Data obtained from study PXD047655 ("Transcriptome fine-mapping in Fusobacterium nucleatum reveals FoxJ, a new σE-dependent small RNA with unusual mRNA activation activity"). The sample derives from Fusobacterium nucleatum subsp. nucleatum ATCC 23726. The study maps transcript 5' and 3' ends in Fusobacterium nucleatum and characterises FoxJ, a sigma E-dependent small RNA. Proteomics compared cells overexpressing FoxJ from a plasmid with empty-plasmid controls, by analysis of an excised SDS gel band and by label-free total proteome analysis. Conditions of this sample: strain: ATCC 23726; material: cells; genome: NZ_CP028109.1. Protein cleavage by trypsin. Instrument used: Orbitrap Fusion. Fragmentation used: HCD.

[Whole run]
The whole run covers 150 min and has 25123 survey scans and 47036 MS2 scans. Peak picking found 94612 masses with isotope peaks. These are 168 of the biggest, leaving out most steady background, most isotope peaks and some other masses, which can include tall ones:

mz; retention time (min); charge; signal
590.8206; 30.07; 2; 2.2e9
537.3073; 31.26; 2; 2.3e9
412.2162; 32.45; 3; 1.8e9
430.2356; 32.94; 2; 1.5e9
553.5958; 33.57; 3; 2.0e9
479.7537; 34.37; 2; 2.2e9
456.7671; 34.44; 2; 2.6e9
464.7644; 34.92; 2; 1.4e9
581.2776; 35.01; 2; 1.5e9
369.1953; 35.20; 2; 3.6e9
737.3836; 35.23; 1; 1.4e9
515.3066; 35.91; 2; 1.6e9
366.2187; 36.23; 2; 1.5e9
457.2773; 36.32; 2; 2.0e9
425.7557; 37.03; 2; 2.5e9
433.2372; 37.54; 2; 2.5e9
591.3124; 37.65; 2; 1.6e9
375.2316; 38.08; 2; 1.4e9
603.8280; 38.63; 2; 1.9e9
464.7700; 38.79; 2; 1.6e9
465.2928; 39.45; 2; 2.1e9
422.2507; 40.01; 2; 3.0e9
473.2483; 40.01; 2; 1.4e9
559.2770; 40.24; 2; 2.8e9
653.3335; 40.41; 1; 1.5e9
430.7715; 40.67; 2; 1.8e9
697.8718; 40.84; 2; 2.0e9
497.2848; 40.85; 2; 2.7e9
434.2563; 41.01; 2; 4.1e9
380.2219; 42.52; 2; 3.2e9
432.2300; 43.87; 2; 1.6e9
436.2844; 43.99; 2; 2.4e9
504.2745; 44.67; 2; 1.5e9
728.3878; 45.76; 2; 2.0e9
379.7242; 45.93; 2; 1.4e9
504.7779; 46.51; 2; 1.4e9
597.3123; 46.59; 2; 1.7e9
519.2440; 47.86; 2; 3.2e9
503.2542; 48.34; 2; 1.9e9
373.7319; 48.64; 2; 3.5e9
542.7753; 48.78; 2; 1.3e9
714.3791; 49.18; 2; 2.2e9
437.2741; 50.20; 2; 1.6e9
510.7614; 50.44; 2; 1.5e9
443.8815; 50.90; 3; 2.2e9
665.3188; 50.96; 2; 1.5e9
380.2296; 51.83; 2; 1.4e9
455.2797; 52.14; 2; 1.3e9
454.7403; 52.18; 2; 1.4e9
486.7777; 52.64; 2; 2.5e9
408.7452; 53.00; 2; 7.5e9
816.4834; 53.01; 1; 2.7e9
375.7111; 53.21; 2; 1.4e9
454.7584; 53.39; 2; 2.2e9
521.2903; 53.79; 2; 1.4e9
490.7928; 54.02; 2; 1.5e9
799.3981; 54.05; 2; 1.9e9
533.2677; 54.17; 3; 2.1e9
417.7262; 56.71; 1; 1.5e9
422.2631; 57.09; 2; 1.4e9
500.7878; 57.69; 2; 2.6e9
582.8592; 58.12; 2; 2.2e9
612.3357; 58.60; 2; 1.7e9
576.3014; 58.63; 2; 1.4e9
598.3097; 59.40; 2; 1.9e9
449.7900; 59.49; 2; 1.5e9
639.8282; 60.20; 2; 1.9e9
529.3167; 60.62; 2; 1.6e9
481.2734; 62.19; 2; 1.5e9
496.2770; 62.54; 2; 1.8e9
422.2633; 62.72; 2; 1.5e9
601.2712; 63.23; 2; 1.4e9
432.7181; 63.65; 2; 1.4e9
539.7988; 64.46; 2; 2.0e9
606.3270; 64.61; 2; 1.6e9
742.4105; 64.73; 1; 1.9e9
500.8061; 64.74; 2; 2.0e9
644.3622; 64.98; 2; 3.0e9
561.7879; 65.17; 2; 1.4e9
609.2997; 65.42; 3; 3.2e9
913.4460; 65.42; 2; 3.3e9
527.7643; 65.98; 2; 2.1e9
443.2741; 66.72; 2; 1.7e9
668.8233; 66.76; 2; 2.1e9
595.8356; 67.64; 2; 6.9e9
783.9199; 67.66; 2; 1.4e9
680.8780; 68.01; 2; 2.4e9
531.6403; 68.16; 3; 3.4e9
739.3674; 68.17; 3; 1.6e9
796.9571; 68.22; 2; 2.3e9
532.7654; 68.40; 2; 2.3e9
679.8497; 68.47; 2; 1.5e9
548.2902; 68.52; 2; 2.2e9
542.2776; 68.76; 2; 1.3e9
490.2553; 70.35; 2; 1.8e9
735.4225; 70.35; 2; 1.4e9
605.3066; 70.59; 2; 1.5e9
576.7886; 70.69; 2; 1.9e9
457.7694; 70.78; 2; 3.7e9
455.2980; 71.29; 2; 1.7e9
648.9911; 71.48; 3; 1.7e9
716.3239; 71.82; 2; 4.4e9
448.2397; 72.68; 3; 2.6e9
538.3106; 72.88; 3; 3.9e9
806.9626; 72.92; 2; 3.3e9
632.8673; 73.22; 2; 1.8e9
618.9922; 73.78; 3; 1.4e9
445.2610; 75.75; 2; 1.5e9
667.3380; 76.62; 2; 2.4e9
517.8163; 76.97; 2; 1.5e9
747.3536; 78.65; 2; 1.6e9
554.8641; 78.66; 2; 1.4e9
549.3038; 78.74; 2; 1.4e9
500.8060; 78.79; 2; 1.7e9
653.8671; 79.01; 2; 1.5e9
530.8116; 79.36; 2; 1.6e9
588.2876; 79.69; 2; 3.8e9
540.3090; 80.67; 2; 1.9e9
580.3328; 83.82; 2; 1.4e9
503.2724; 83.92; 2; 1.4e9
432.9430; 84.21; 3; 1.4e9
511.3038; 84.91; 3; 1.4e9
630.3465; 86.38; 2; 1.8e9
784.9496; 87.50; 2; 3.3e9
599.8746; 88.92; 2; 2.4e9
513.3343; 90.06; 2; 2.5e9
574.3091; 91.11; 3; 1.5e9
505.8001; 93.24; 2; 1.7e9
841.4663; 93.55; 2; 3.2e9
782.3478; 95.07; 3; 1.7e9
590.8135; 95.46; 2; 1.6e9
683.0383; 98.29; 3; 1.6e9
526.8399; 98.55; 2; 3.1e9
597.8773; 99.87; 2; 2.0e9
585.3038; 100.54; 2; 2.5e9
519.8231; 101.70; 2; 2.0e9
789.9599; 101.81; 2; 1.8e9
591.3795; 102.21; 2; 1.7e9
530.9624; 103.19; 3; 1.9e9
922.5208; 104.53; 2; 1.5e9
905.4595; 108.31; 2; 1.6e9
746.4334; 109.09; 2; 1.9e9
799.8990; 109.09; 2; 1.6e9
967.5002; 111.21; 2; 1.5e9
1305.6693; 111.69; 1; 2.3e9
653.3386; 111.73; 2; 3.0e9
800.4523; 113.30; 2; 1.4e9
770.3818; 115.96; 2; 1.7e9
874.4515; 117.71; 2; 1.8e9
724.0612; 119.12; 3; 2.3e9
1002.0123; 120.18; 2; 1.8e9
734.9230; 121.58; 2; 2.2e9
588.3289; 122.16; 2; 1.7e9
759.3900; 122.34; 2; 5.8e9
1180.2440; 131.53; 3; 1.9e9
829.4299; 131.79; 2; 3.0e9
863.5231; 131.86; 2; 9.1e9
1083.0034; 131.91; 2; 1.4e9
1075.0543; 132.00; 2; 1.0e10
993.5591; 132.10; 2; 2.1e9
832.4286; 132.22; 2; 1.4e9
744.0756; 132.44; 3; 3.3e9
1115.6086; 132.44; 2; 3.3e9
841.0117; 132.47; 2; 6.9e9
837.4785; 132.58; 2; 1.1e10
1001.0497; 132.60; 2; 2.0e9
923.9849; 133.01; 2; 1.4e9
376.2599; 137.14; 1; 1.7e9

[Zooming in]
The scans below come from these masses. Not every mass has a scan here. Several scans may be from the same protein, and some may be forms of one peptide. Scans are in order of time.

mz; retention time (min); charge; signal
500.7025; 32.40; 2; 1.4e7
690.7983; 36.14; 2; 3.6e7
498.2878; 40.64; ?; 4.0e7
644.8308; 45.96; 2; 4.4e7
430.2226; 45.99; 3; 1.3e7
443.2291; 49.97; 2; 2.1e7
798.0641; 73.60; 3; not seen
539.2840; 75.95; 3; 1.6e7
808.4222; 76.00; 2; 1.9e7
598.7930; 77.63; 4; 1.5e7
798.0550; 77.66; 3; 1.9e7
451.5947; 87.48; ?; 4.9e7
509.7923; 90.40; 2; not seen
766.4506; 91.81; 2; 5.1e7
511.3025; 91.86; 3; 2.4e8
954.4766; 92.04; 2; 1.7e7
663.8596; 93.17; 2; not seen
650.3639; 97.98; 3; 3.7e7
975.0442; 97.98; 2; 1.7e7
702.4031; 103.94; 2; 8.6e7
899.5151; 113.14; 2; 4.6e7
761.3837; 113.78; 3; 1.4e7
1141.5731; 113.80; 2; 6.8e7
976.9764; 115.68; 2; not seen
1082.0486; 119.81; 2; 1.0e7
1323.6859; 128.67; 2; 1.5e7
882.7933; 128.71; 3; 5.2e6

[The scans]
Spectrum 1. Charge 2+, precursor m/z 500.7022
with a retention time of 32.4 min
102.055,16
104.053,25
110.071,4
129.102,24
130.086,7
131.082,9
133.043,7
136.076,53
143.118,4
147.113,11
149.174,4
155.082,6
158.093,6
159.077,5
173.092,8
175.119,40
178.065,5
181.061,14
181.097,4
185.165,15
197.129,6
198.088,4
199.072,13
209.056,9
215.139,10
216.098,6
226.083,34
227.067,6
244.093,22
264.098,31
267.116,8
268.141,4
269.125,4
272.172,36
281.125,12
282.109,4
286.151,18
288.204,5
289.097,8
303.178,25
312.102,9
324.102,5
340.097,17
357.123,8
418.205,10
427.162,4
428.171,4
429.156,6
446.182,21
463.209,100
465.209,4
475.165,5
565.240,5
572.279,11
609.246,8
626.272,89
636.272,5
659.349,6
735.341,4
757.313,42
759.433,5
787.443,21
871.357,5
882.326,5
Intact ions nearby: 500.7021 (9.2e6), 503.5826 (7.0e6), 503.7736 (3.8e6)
Explained peaks: {"102.06": "a1", "104.05": "imm(M)", "133.04": "imm(C(cam))", "136.08": "imm(Y)", "158.09": "y1-NH3", "175.12": "y1", "216.10": "a2", "226.08": "b2-H2O", "227.07": "b2-NH3", "244.09": "b2", "286.15": "y2-NH3", "289.10": "int C(cam)Q", "303.18": "y2", "324.10": "int YC(cam)", "357.12": "b3-H2O", "446.18": "y3-NH3", "463.21": "y3", "609.25": "y4-NH3", "626.27": "y4", "757.31": "y5", "871.36": "y6"}
Proposed peptide: ENMYC(cam)QR
ID confidence: confident, 99%
Also possible: none

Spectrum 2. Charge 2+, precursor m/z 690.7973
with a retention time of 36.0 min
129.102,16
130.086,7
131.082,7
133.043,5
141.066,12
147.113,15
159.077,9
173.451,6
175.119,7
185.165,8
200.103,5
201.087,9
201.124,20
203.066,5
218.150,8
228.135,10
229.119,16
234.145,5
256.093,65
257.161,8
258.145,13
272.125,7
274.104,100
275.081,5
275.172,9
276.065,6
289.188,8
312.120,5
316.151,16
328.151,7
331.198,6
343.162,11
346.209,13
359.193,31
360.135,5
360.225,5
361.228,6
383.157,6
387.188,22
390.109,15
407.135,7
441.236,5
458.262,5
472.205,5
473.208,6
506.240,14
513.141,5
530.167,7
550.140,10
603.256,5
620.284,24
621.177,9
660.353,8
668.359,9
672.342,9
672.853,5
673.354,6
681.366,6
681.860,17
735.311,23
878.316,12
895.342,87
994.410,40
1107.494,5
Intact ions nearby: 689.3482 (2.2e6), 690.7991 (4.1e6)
Explained peaks: {"129.10": "y1-H2O", "130.09": "y1-NH3", "131.08": "a2", "133.04": "imm(C(cam))", "141.07": "b2-H2O", "147.11": "y1", "159.08": "b2", "200.10": "int AQ", "201.12": "int DL-CO", "203.07": "int SD", "229.12": "int DL", "256.09": "b3-H2O", "257.16": "y2-H2O", "258.15": "y2-NH3", "274.10": "b3", "275.08": "int NC(cam)", "275.17": "y2", "276.07": "int C(cam)D", "316.15": "int SDL", "346.21": "y3", "359.19": "a4", "360.14": "int C(cam)AQ", "387.19": "b4", "390.11": "int C(cam)DN", "506.24": "y4", "550.14": "int C(cam)DNC(cam)", "603.26": "y5-NH3", "620.28": "y5", "735.31": "y6", "878.32": "y7-NH3", "895.34": "y7", "994.41": "y8", "1107.49": "y9"}
Proposed peptide: ASDLVC(cam)DNC(cam)AQK
ID confidence: confident, 99%
Also possible: none

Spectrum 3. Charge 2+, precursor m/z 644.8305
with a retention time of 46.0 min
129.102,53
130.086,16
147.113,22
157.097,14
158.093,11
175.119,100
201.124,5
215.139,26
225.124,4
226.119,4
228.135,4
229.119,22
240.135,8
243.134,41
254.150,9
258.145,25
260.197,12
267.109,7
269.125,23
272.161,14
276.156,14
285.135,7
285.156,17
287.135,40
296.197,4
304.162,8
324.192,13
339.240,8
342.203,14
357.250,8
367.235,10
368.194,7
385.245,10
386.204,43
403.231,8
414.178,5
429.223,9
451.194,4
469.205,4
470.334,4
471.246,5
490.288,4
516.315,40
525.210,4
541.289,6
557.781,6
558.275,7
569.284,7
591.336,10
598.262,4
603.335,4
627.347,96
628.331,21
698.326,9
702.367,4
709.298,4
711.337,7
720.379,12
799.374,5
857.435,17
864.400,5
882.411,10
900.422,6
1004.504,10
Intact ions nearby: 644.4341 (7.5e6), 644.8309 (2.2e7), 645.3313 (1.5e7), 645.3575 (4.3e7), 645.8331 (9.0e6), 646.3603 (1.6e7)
Explained peaks: {"129.10": "a2", "130.09": "y1-NH3", "147.11": "y1", "157.10": "b2", "258.15": "y2-H2O", "276.16": "y2", "285.16": "b3", "414.18": "int FHE", "429.22": "y7 2+", "469.21": "int HETT", "490.29": "y4", "541.29": "a5", "557.78": "y9-H2O 2+", "558.28": "y9-NH3 2+", "569.28": "b5", "591.34": "y5", "698.33": "b6", "702.37": "y6-H2O", "720.38": "y6", "799.37": "b7", "857.44": "y7", "882.41": "b8-H2O", "900.42": "b8", "1004.50": "y8"}
Proposed peptide: GVQFHETTIEK
ID confidence: confident, 99%
Also possible: none

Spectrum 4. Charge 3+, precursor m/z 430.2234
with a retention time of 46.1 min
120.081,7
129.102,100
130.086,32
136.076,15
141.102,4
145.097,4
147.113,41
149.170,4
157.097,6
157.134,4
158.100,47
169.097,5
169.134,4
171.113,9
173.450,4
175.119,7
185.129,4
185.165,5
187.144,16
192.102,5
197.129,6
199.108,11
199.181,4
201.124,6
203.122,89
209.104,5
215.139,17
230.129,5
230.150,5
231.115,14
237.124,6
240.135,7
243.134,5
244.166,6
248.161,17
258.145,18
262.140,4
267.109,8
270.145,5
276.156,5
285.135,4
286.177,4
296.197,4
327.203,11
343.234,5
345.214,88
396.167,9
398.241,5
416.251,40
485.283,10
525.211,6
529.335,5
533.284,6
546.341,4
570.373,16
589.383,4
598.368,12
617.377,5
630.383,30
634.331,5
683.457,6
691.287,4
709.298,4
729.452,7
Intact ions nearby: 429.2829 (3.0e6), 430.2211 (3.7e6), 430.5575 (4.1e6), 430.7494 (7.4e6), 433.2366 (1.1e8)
Same neutral mass as scan 3, at another charge and at about the same time. Recurring here: that scan's b2, y1 and y2.
Explained peaks: {"120.08": "imm(F)", "129.10": "a2", "130.09": "y1-NH3", "147.11": "y1", "157.10": "b2", "258.15": "y2-H2O", "276.16": "y2"}
Proposed peptide: GVQFHETTIEK
ID confidence: fairly confident, 90%
Also possible: none
Likely interfering peptide: MVTIAPTK, 2+, precursor 430.75. Ions: b2 231.12, y2 248.16, y3 345.21, y4 416.25, y5 529.34, y6 630.38, y7 729.45

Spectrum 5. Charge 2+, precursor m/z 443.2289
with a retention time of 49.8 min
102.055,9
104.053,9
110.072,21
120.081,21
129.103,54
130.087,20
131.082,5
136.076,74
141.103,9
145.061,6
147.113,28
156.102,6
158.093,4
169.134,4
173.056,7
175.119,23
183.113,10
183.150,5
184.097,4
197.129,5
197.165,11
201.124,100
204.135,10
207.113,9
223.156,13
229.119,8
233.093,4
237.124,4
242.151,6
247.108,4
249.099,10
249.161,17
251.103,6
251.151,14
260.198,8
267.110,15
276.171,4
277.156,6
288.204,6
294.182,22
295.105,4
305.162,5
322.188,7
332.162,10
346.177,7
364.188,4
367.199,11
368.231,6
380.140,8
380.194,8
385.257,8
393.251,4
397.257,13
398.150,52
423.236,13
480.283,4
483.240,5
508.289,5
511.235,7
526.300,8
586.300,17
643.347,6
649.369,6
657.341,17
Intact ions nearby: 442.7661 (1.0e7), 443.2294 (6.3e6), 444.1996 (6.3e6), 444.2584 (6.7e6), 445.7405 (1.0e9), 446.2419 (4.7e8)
Explained peaks: {"102.06": "imm(E)", "104.05": "imm(M)", "110.07": "imm(H)", "129.10": "y1-H2O", "130.09": "y1-NH3", "147.11": "y1", "201.12": "a2", "229.12": "b2", "260.20": "y2", "332.16": "a3", "380.14": "int MEH-H2O", "380.19": "int EHI", "397.26": "y3", "398.15": "int MEH", "508.29": "y4-H2O", "511.24": "int LMEH", "526.30": "y4", "657.34": "y5"}
Proposed peptide: DLMEHIK
ID confidence: fairly confident, 85%
Also possible: none

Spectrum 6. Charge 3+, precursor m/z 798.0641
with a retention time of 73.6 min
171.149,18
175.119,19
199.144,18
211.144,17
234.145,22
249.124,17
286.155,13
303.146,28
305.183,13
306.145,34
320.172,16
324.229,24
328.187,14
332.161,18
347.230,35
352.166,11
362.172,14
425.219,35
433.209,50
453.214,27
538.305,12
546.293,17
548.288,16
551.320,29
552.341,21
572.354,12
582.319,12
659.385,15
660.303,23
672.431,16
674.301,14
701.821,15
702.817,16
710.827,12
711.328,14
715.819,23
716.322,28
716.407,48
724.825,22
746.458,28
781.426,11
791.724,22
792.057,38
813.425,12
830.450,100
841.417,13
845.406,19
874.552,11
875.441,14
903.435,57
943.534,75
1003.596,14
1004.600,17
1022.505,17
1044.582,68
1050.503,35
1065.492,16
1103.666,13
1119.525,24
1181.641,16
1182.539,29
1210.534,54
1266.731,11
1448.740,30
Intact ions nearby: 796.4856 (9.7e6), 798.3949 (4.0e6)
Explained peaks: {"175.12": "y1", "303.15": "b2-NH3", "320.17": "b2", "572.35": "y6", "582.32": "y12-H2O 2+", "659.39": "y7", "674.30": "b11 2+", "715.82": "b12-H2O 2+", "716.32": "b12-H2O 2+ M+1", "716.41": "y8", "724.83": "b12 2+", "791.72": "prec-H2O 3+", "792.06": "prec-NH3 3+", "813.43": "y9-NH3", "830.45": "y9", "875.44": "a8", "903.44": "b8", "943.53": "y10", "1022.51": "a9", "1044.58": "y11", "1050.50": "b9", "1181.64": "y12", "1182.54": "a10", "1210.53": "b10"}
Proposed peptide: YRVPNGSEFC(cam)HTLNGSGLAVGR selected as M+1
ID confidence: confident, 99%
Also possible: none

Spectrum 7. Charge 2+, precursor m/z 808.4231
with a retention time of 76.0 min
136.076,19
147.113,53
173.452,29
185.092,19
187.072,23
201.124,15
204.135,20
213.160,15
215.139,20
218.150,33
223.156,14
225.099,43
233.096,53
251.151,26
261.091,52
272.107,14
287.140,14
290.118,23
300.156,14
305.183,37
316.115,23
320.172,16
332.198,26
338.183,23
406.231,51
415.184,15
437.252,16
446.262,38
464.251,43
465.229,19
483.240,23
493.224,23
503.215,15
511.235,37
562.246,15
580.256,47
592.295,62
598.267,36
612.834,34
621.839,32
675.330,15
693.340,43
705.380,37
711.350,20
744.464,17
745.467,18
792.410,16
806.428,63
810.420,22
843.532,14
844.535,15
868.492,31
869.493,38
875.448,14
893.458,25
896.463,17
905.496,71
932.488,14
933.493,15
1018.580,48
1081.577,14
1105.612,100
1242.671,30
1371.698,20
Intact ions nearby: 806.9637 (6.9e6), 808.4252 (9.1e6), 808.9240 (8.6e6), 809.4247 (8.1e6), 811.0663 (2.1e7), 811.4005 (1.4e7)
Explained peaks: {"147.11": "y1", "187.07": "int GE", "201.12": "y2-NH3", "213.16": "int IV", "215.14": "int TL", "218.15": "y2", "223.16": "int IH-CO", "225.10": "int HS", "233.10": "a2", "251.15": "int IH", "261.09": "b2", "300.16": "int LGE", "305.18": "y3", "320.17": "int IHS-H2O", "338.18": "int IHS", "406.23": "y4", "437.25": "int HSIV", "483.24": "a4", "493.22": "b4-H2O", "511.24": "b4", "580.26": "b5-H2O", "592.30": "y6", "598.27": "b5", "612.83": "y12-H2O 2+", "621.84": "y12 2+", "693.34": "b6-H2O", "705.38": "y7", "711.35": "b6", "792.41": "b7-H2O", "806.43": "y8", "810.42": "b7", "893.46": "b8-H2O", "905.50": "y9", "1018.58": "y10", "1081.58": "b10", "1105.61": "y11", "1242.67": "y12"}
Proposed peptide: EMIHSIVTLGETSAK
ID confidence: confident, 99%
Also possible: none

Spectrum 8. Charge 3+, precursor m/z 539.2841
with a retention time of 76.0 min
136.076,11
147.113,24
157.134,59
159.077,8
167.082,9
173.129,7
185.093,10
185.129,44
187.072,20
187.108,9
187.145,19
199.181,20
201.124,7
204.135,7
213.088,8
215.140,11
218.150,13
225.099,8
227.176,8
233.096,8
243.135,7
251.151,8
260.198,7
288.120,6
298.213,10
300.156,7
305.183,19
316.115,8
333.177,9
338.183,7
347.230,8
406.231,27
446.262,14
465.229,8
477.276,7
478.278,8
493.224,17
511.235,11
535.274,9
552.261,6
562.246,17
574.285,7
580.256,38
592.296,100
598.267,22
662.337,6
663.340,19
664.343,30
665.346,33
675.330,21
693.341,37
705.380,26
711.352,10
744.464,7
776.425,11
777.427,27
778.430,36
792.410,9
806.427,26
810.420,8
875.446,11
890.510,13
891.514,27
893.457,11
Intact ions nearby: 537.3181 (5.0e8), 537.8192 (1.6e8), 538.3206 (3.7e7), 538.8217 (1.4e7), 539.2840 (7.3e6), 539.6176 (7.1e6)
The same neutral mass as scan 7, in a different charge state and at about the same time. Recurring here: scan 7's b7, y1, y2, y3, y4, y6, y7 and y8.
Explained peaks: {"147.11": "y1", "159.08": "int SA", "187.07": "int GE", "187.15": "int TL-CO", "201.12": "y2-NH3", "215.14": "int TL", "218.15": "y2", "225.10": "int HS", "233.10": "a2", "251.15": "int IH", "288.12": "int GET", "300.16": "int LGE", "305.18": "y3", "338.18": "int IHS", "406.23": "y4", "493.22": "b4-H2O", "511.24": "b4", "535.27": "y5", "574.29": "y6-H2O", "580.26": "b5-H2O", "592.30": "y6", "598.27": "b5", "693.34": "b6-H2O", "705.38": "y7", "711.35": "b6", "792.41": "b7-H2O", "806.43": "y8", "810.42": "b7", "893.46": "b8-H2O"}
Proposed peptide: EMIHSIVTLGETSAK
ID confidence: confident, 99%
Also possible: none

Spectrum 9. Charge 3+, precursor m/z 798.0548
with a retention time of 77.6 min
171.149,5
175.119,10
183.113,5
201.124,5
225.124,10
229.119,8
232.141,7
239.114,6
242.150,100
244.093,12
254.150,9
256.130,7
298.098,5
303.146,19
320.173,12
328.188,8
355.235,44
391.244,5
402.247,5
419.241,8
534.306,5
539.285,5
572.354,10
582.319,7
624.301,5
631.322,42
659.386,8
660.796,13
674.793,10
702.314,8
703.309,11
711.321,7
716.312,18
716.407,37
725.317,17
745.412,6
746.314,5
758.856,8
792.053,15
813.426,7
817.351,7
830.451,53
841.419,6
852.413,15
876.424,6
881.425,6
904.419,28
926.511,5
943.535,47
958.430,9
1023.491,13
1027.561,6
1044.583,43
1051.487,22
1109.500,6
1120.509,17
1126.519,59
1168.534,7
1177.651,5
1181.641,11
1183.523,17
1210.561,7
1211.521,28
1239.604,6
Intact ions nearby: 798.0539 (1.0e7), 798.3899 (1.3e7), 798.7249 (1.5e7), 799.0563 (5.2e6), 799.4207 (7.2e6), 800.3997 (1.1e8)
Explained peaks: {"175.12": "y1", "232.14": "y2", "239.11": "int HT", "242.15": "int GLA", "298.10": "int C(cam)H", "303.15": "b2-NH3", "320.17": "b2", "391.24": "a3", "402.25": "y4", "419.24": "b3", "572.35": "y6", "582.32": "y12-H2O 2+", "631.32": "b5", "659.39": "y7", "674.79": "b11 2+", "716.31": "b12-H2O 2+", "716.41": "y8", "725.32": "b12 2+", "792.05": "prec-H2O 3+", "813.43": "y9-NH3", "830.45": "y9", "876.42": "a8", "881.43": "y17 2+", "904.42": "b8", "926.51": "y10-NH3", "943.54": "y10", "1023.49": "a9", "1027.56": "y11-NH3", "1044.58": "y11", "1051.49": "b9", "1181.64": "y12", "1183.52": "a10", "1211.52": "b10"}
Proposed peptide: YRVPN(deam)GSEFC(cam)HTLNGSGLAVGR
ID confidence: confident, 98%
Also possible: none

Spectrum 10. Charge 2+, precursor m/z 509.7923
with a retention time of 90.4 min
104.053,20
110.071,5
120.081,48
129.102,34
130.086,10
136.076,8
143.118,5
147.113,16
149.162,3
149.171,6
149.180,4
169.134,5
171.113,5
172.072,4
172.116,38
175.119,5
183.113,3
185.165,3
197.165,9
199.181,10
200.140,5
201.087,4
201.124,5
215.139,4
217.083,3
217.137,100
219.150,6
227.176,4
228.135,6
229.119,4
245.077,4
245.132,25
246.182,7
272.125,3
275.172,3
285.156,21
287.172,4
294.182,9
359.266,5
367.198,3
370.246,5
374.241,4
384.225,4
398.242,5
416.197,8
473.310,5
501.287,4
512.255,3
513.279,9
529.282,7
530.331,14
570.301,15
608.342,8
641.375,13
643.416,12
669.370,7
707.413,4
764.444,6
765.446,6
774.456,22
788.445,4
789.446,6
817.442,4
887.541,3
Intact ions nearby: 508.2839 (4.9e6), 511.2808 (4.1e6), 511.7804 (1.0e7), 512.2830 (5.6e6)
Explained peaks: {"104.05": "imm(M)", "129.10": "y1-H2O", "130.09": "y1-NH3", "147.11": "y1", "217.14": "a2", "245.13": "b2", "246.18": "y2", "285.16": "int IGN", "359.27": "y3", "384.23": "int GNLV", "398.24": "int IGNL", "416.20": "int MIGN", "473.31": "y4", "530.33": "y5", "643.42": "y6", "774.46": "y7", "887.54": "y8"}
Proposed peptide: MIMIGNLVK
ID confidence: confident, 99%
Also possible: none

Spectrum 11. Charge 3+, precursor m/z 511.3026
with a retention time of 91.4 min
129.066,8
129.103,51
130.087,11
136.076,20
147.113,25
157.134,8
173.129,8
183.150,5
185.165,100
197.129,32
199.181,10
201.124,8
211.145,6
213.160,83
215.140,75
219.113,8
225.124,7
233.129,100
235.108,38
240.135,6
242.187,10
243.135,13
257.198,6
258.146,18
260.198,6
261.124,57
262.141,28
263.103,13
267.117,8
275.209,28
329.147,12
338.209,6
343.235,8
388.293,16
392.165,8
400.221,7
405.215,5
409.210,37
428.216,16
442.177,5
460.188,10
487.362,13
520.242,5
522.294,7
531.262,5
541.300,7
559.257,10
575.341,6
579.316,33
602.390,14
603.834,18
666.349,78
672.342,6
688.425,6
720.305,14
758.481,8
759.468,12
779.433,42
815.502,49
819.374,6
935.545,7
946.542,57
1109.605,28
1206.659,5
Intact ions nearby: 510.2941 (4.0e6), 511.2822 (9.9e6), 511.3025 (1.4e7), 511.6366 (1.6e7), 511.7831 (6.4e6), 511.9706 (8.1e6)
Explained peaks: {"129.10": "y1-H2O", "130.09": "y1-NH3", "136.08": "imm(Y)", "147.11": "y1", "185.17": "a2", "213.16": "b2", "257.20": "y2-H2O", "275.21": "y2", "329.15": "int GGVD", "388.29": "y3", "392.17": "int PYM", "487.36": "y4", "602.39": "y5", "603.83": "y11 2+", "758.48": "y7", "815.50": "y8", "946.54": "y9", "1109.61": "y10", "1206.66": "y11"}
Proposed peptide: VLIPYMGGVDVIKK
ID confidence: confident, 99%
Also possible: none

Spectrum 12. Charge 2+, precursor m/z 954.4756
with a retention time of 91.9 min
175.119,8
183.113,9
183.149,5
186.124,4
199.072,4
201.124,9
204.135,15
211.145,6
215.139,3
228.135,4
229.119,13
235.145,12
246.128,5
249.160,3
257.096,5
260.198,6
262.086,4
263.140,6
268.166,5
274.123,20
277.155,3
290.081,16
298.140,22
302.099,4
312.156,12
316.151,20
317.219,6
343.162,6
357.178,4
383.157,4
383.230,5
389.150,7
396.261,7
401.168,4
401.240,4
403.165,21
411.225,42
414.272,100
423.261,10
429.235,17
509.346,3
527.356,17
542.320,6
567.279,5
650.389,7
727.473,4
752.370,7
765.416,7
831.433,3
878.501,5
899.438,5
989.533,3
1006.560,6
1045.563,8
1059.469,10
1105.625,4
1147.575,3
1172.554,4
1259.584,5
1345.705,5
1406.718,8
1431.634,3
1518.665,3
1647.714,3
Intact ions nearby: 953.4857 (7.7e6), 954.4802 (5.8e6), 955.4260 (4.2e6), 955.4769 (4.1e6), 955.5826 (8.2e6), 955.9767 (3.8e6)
Explained peaks: {"246.13": "a2", "260.20": "y2", "274.12": "b2", "403.17": "b3", "423.26": "y3", "650.39": "y5", "765.42": "y6", "878.50": "y7", "989.53": "y8-NH3", "1006.56": "y8", "1105.63": "y9", "1406.72": "y12"}
Proposed peptide: IC(cam)EVGDEVQIDNIYLK
ID confidence: confident, 99%
Also possible: none

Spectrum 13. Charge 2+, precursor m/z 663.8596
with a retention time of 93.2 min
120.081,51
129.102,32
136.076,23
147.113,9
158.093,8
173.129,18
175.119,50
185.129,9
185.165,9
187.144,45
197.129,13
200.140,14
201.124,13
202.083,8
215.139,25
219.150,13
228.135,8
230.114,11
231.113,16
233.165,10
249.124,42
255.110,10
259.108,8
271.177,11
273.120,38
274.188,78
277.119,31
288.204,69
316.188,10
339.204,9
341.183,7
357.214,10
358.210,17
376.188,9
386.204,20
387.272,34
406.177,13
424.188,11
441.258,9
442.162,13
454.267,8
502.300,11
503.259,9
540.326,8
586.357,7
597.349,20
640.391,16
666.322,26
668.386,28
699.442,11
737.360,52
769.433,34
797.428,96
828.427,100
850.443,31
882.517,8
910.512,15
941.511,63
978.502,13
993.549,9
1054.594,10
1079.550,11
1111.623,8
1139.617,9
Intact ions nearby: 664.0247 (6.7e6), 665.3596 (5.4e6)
Explained peaks: {"136.08": "imm(Y)", "158.09": "y1-NH3", "175.12": "y1", "255.11": "b3-H2O", "271.18": "y2-NH3", "273.12": "b3", "288.20": "y2", "358.21": "a4", "386.20": "b4", "387.27": "y3", "442.16": "int YYD", "502.30": "y4", "828.43": "y6", "941.51": "y7", "1054.59": "y8"}
Proposed peptide: ASNLIYYDVLR
ID confidence: confident, 99%
Also possible: none

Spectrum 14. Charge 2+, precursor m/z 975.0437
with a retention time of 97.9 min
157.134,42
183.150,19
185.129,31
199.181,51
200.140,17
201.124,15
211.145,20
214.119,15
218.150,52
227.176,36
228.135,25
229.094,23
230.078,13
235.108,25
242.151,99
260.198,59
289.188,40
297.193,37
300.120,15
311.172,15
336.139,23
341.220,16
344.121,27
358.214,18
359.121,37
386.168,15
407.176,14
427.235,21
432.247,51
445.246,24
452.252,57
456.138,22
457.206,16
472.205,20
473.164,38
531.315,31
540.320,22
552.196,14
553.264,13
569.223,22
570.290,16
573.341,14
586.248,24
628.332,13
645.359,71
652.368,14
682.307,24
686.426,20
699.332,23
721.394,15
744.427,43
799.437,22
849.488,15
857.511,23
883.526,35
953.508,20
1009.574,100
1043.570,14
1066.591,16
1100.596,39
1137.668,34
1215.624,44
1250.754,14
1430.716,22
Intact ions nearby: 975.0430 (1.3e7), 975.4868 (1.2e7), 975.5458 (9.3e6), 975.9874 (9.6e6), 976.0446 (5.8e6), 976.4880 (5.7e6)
Explained peaks: {"199.18": "a2", "200.14": "y2-H2O", "201.12": "y2-NH3", "218.15": "y2", "227.18": "b2", "289.19": "y3", "341.22": "b3", "344.12": "int NND", "358.21": "int PIF", "359.12": "int NDE", "445.25": "int PIFS", "452.25": "y4", "457.21": "int LNND", "472.21": "int NDEI", "473.16": "int NNDE", "553.26": "b5-NH3", "570.29": "b5", "652.37": "y6", "682.31": "b6-NH3", "699.33": "b6", "721.39": "int PIFSIY", "799.44": "y7", "1009.57": "y9", "1137.67": "y10", "1250.75": "y11"}
Proposed peptide: ILNNDEIKPIFSIYAAK
ID confidence: confident, 99%
Also possible: none

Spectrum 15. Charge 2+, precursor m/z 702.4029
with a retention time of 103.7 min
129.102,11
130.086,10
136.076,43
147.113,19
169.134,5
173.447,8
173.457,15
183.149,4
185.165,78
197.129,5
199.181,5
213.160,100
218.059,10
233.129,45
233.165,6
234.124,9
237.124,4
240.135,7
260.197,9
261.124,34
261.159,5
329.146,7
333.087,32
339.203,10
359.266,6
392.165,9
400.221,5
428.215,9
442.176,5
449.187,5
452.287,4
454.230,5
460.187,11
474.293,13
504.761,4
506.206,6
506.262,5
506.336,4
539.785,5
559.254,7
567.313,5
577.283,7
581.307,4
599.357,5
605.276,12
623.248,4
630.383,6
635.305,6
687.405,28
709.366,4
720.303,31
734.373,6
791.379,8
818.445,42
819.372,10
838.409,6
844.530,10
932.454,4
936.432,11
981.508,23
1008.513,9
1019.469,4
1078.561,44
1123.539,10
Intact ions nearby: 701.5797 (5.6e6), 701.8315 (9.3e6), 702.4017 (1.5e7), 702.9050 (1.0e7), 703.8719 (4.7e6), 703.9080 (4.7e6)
Against scan 11, the neutral mass is about 128.09 Da lighter. Recurring here: that scan's b2 and y1. Shifted by that mass: scan 11's y3 to 260.20 (y2 here), y4 to 359.27 (y3 here), y5 to 474.29 (y4 here), y7 to 630.38 (y6 here), y8 to 687.41 (y7 here).
Explained peaks: {"129.10": "y1-H2O", "130.09": "y1-NH3", "136.08": "imm(Y)", "147.11": "y1", "185.17": "a2", "213.16": "b2", "233.13": "int PY-CO", "260.20": "y2", "261.12": "int PY", "329.15": "int GGVD", "359.27": "y3", "392.17": "int PYM", "449.19": "int PYMG", "474.29": "y4", "506.21": "int PYMGG", "539.79": "y10 2+", "605.28": "int PYMGGV", "630.38": "y6", "687.41": "y7", "818.45": "y8", "981.51": "y9", "1078.56": "y10"}
Proposed peptide: VLIPYMGGVDVIK
ID confidence: confident, 99%
Also possible: none

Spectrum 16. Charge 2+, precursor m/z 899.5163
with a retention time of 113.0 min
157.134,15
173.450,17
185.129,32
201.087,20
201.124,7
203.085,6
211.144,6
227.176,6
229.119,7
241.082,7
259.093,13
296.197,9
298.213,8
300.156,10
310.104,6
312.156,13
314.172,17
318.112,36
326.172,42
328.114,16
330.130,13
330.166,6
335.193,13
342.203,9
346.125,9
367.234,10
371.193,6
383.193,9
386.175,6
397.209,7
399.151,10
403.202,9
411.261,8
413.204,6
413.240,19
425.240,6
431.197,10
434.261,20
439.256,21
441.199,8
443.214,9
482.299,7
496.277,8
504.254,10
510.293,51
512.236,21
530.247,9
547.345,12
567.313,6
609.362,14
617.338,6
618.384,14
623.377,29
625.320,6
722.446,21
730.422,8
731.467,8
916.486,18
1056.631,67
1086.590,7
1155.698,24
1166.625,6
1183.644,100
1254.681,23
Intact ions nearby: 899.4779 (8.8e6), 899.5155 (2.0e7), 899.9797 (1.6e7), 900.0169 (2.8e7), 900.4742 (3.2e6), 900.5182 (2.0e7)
Explained peaks: {"157.13": "a2", "185.13": "b2", "298.21": "int IAI", "300.16": "int DIA", "312.16": "int ESI-H2O", "314.17": "b3", "326.17": "int PLD", "328.11": "int EES-H2O", "330.13": "int AEE", "330.17": "int ESI", "335.19": "y3", "342.20": "int LDI", "346.13": "int EES", "413.24": "int LDIA", "425.24": "int VPLD", "434.26": "y4", "439.26": "int PLDI", "443.21": "b4", "510.29": "int PLDIA", "512.24": "b5-H2O", "530.25": "b5", "547.35": "y5", "618.38": "y6", "623.38": "int PLDIAI", "625.32": "b6-H2O", "731.47": "y7", "1056.63": "y10", "1155.70": "y11"}
Proposed peptide: LAEESIVPLDIAIVSTK
ID confidence: confident, 99%
Also possible: none
Likely interfering peptide: AMDLLAPGIGEIIGGSQR, 2+, precursor 899.48. Ions: b2 203.09, b3 318.11, b4 431.20, y5 504.25, y6 617.34, y7 730.42, y9 916.49, y11 1086.59, y12 1183.64, y13 1254.68

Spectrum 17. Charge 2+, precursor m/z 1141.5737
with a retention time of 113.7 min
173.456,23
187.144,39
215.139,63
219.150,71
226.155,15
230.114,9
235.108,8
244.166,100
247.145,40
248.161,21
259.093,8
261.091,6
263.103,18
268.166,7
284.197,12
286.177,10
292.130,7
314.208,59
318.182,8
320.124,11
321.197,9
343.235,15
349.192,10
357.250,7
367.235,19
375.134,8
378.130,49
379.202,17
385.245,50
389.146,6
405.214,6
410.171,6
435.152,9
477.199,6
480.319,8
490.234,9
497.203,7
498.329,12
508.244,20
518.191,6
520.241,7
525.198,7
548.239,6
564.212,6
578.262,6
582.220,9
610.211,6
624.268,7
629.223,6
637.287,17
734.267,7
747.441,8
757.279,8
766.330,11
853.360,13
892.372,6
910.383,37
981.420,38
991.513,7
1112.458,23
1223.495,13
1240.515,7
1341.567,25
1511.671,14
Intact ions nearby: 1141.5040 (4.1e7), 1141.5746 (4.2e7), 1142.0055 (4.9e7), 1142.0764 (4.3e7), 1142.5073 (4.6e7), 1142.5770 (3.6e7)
Explained peaks: {"187.14": "a2", "215.14": "b2", "226.16": "y2-H2O", "244.17": "y2", "284.20": "int LVA", "292.13": "int GSF", "314.21": "b3", "343.24": "y3", "357.25": "a4", "367.24": "b4-H2O", "375.13": "int MEN", "385.25": "b4", "405.21": "int GSFL", "480.32": "b5-H2O", "498.33": "b5", "747.44": "y7", "991.51": "y9"}
Proposed peptide: TLVAIMENYQQEDGSFLVPK
ID confidence: fairly confident, 90%
Also possible: none
Likely interfering peptide: FVFDDFGLTQMAGSEEEMTK, 2+, precursor 1141.51. Ions: b2 247.15, y2 248.16, y3 379.20, y4 508.24, b5 624.27, y5 637.29, y6 766.33, y7 853.36, y8 910.38, y9 981.42, y10 1112.46, y11 1240.52, y12 1341.57, y14 1511.67

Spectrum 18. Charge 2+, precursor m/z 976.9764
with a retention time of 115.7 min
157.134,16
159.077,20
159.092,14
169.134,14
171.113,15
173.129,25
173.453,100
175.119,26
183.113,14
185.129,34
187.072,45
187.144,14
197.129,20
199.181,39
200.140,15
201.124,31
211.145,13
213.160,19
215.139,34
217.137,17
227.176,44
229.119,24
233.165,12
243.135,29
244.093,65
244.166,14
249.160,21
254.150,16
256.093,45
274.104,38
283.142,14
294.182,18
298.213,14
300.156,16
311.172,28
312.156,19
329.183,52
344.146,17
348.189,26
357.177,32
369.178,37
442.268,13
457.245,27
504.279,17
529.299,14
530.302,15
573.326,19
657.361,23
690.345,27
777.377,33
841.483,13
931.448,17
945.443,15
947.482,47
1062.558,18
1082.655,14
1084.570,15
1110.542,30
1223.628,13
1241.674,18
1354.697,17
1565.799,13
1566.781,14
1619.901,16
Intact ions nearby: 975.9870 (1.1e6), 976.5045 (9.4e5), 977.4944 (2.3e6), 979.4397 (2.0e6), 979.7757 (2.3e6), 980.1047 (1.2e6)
Explained peaks: {"159.08": "a2", "187.07": "b2", "244.09": "int GEG", "256.09": "b3-H2O", "274.10": "b3", "344.15": "int LDD", "348.19": "y3", "369.18": "b4-H2O", "504.28": "y5", "690.35": "y7", "777.38": "y8", "947.48": "y10", "1110.54": "y11", "1223.63": "y12", "1566.78": "y15"}
Proposed peptide: DASILDDLYGLSGEGVSNK
ID confidence: confident, 99%
Also possible: none

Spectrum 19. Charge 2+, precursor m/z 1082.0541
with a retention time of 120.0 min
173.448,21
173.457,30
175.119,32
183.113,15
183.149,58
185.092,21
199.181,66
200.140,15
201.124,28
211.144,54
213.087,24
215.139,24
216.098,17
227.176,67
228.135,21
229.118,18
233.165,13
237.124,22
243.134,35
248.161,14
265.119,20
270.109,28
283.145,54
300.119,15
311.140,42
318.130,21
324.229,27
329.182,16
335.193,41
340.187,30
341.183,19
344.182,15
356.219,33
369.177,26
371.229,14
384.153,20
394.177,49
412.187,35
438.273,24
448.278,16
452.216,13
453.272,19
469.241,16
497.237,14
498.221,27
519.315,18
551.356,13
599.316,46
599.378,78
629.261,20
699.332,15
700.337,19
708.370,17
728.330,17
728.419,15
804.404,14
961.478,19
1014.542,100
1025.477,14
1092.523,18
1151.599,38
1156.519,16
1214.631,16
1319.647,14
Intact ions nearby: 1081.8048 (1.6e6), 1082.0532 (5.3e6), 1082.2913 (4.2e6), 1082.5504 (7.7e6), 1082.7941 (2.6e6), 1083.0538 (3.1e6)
Explained peaks: {"283.15": "a2", "311.14": "b2", "371.23": "y3-H2O", "394.18": "b3-H2O", "412.19": "b3", "599.38": "y5", "728.42": "y6"}
Proposed peptide: YFTYFLDDATVVEPIELK
ID confidence: tentative, 60%
Also possible: none

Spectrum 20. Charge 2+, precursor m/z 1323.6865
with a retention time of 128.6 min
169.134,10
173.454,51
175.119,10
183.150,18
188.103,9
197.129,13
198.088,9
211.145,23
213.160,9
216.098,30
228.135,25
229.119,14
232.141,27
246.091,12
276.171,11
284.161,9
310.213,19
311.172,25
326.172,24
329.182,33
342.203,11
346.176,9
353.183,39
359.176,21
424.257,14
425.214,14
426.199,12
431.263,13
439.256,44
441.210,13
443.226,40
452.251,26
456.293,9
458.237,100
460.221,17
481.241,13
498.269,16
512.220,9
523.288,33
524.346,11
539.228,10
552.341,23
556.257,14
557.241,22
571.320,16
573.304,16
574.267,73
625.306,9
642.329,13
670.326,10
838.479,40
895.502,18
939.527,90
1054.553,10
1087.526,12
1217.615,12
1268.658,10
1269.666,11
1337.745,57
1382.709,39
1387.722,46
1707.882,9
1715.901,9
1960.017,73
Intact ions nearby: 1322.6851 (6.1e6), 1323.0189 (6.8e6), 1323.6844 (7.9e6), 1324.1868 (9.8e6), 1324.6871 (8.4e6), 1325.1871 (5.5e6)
Explained peaks: {"175.12": "y1", "183.15": "int IP-CO", "188.10": "a2", "198.09": "b2-H2O", "211.15": "int IP", "216.10": "b2", "228.14": "int LN", "232.14": "y2", "246.09": "int NM", "311.17": "b3-H2O", "329.18": "b3", "346.18": "int PFT", "359.18": "int LNM", "425.21": "b4-H2O", "426.20": "b4-NH3", "441.21": "y4-NH3", "443.23": "b4", "458.24": "y4", "460.22": "int TLNM", "556.26": "b5-H2O", "557.24": "b5-NH3", "571.32": "y5", "573.30": "int PFTNI", "574.27": "b5", "670.33": "b6-NH3", "838.48": "y8", "939.53": "y9", "1054.55": "y10", "1217.62": "y11", "1387.72": "y13", "1715.90": "y16", "1960.02": "y18"}
Proposed peptide: NTLNMIPFTNIGLYDTPGLIPEGR
ID confidence: confident, 99%
Also possible: none

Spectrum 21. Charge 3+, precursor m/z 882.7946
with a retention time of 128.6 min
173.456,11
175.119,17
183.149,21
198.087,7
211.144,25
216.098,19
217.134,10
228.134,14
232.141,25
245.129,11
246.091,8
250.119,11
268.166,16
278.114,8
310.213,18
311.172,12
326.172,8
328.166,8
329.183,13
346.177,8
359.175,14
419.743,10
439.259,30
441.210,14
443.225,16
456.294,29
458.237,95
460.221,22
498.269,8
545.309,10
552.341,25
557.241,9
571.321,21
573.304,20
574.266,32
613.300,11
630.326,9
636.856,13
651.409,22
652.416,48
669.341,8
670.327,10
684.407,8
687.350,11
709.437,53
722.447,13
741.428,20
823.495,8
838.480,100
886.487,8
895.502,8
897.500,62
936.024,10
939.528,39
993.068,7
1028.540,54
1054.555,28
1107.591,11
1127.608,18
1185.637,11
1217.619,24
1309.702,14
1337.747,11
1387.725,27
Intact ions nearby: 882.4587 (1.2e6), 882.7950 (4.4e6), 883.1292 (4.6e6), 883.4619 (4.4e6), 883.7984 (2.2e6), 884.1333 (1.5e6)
Same neutral mass as scan 20, in a different charge state and at about the same time. Shared peaks include scan 20's y2, y4, y5, y8, y9, y10, y11 and y13.
Explained peaks: {"175.12": "y1", "183.15": "int IP-CO", "198.09": "b2-H2O", "211.14": "int IP", "216.10": "b2", "217.13": "int PF-CO", "228.13": "int LN", "232.14": "y2", "245.13": "int PF", "246.09": "int NM", "268.17": "int PGL", "311.17": "b3-H2O", "328.17": "int PFT-H2O", "329.18": "b3", "346.18": "int PFT", "359.18": "int LNM", "419.74": "y8 2+", "441.21": "y4-NH3", "443.23": "b4", "458.24": "y4", "460.22": "int TLNM", "557.24": "b5-NH3", "571.32": "y5", "573.30": "int PFTNI", "574.27": "b5", "630.33": "int PFTNIG", "669.34": "b6-H2O", "670.33": "b6-NH3", "684.41": "y6", "687.35": "b6", "741.43": "y7", "838.48": "y8", "939.53": "y9", "1028.54": "y19-NH3 2+", "1054.56": "y10", "1217.62": "y11", "1387.73": "y13"}
Proposed peptide: NTLNMIPFTNIGLYDTPGLIPEGR
ID confidence: confident, 99%
Also possible: none

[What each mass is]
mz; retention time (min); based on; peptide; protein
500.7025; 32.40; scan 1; ENMYC(cam)QR; yqeH
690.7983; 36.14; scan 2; ASDLVC(cam)DNC(cam)AQK; yqeH
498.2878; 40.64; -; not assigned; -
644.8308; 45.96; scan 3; GVQFHETTIEK; yqeH
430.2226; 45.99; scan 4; GVQFHETTIEK; yqeH
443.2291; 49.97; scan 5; DLMEHIK; HlyC/CorC family transporter (D5RBE0)
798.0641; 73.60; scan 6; YRVPNGSEFC(cam)HTLNGSGLAVGR selected as M+1; serS
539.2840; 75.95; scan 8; EMIHSIVTLGETSAK; HlyC/CorC family transporter (D5RBE0)
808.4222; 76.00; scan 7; EMIHSIVTLGETSAK; HlyC/CorC family transporter (D5RBE0)
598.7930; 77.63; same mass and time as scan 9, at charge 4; YRVPN(deam)GSEFC(cam)HTLNGSGLAVGR; serS
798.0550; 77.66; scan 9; YRVPN(deam)GSEFC(cam)HTLNGSGLAVGR; serS
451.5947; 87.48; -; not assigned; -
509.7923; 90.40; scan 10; MIMIGNLVK; yqeH
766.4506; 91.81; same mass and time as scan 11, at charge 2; VLIPYMGGVDVIKK; serS
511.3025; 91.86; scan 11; VLIPYMGGVDVIKK; serS
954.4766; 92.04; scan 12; IC(cam)EVGDEVQIDNIYLK; HlyC/CorC family transporter (D5RBE0)
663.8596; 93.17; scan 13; ASNLIYYDVLR; Uncharacterized protein (D5RDR0)
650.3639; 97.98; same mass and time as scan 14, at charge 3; ILNNDEIKPIFSIYAAK; yqeH
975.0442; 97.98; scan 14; ILNNDEIKPIFSIYAAK; yqeH
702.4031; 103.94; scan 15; VLIPYMGGVDVIK; serS
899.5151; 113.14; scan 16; LAEESIVPLDIAIVSTK; yqeH
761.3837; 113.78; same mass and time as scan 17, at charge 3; TLVAIMENYQQEDGSFLVPK; serS
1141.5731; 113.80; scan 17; TLVAIMENYQQEDGSFLVPK; serS
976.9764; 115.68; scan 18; DASILDDLYGLSGEGVSNK; Efflux ABC transporter, permease protein (D5RCB4)
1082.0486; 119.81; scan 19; YFTYFLDDATVVEPIELK (uncertain); Uncharacterized protein (D5RDR0), if the peptide is right
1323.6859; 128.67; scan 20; NTLNMIPFTNIGLYDTPGLIPEGR; yqeH
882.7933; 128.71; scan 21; NTLNMIPFTNIGLYDTPGLIPEGR; yqeH

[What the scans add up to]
- Scans 1, 2, 3, 4, 10, 14, 16, 20 and 21: 7 peptides of Ribosome biogenesis GTPase YqeH (yqeH, D5RCM8). These scans cover residues 31-37, 124-140, 197-232, 251-259 and 262-289 of its 366 residues.
- Scans 5, 7, 8 and 12: 3 peptides of HlyC/CorC family transporter (HMPREF0397_0525, D5RBE0). These scans cover residues 182-196, 247-253 and 377-392 of its 416 residues.
- Scans 6, 9, 11, 15 and 17: 4 peptides of Serine--tRNA ligase (serS, Q8RH11). These scans cover residues 366-421 of its 421 residues.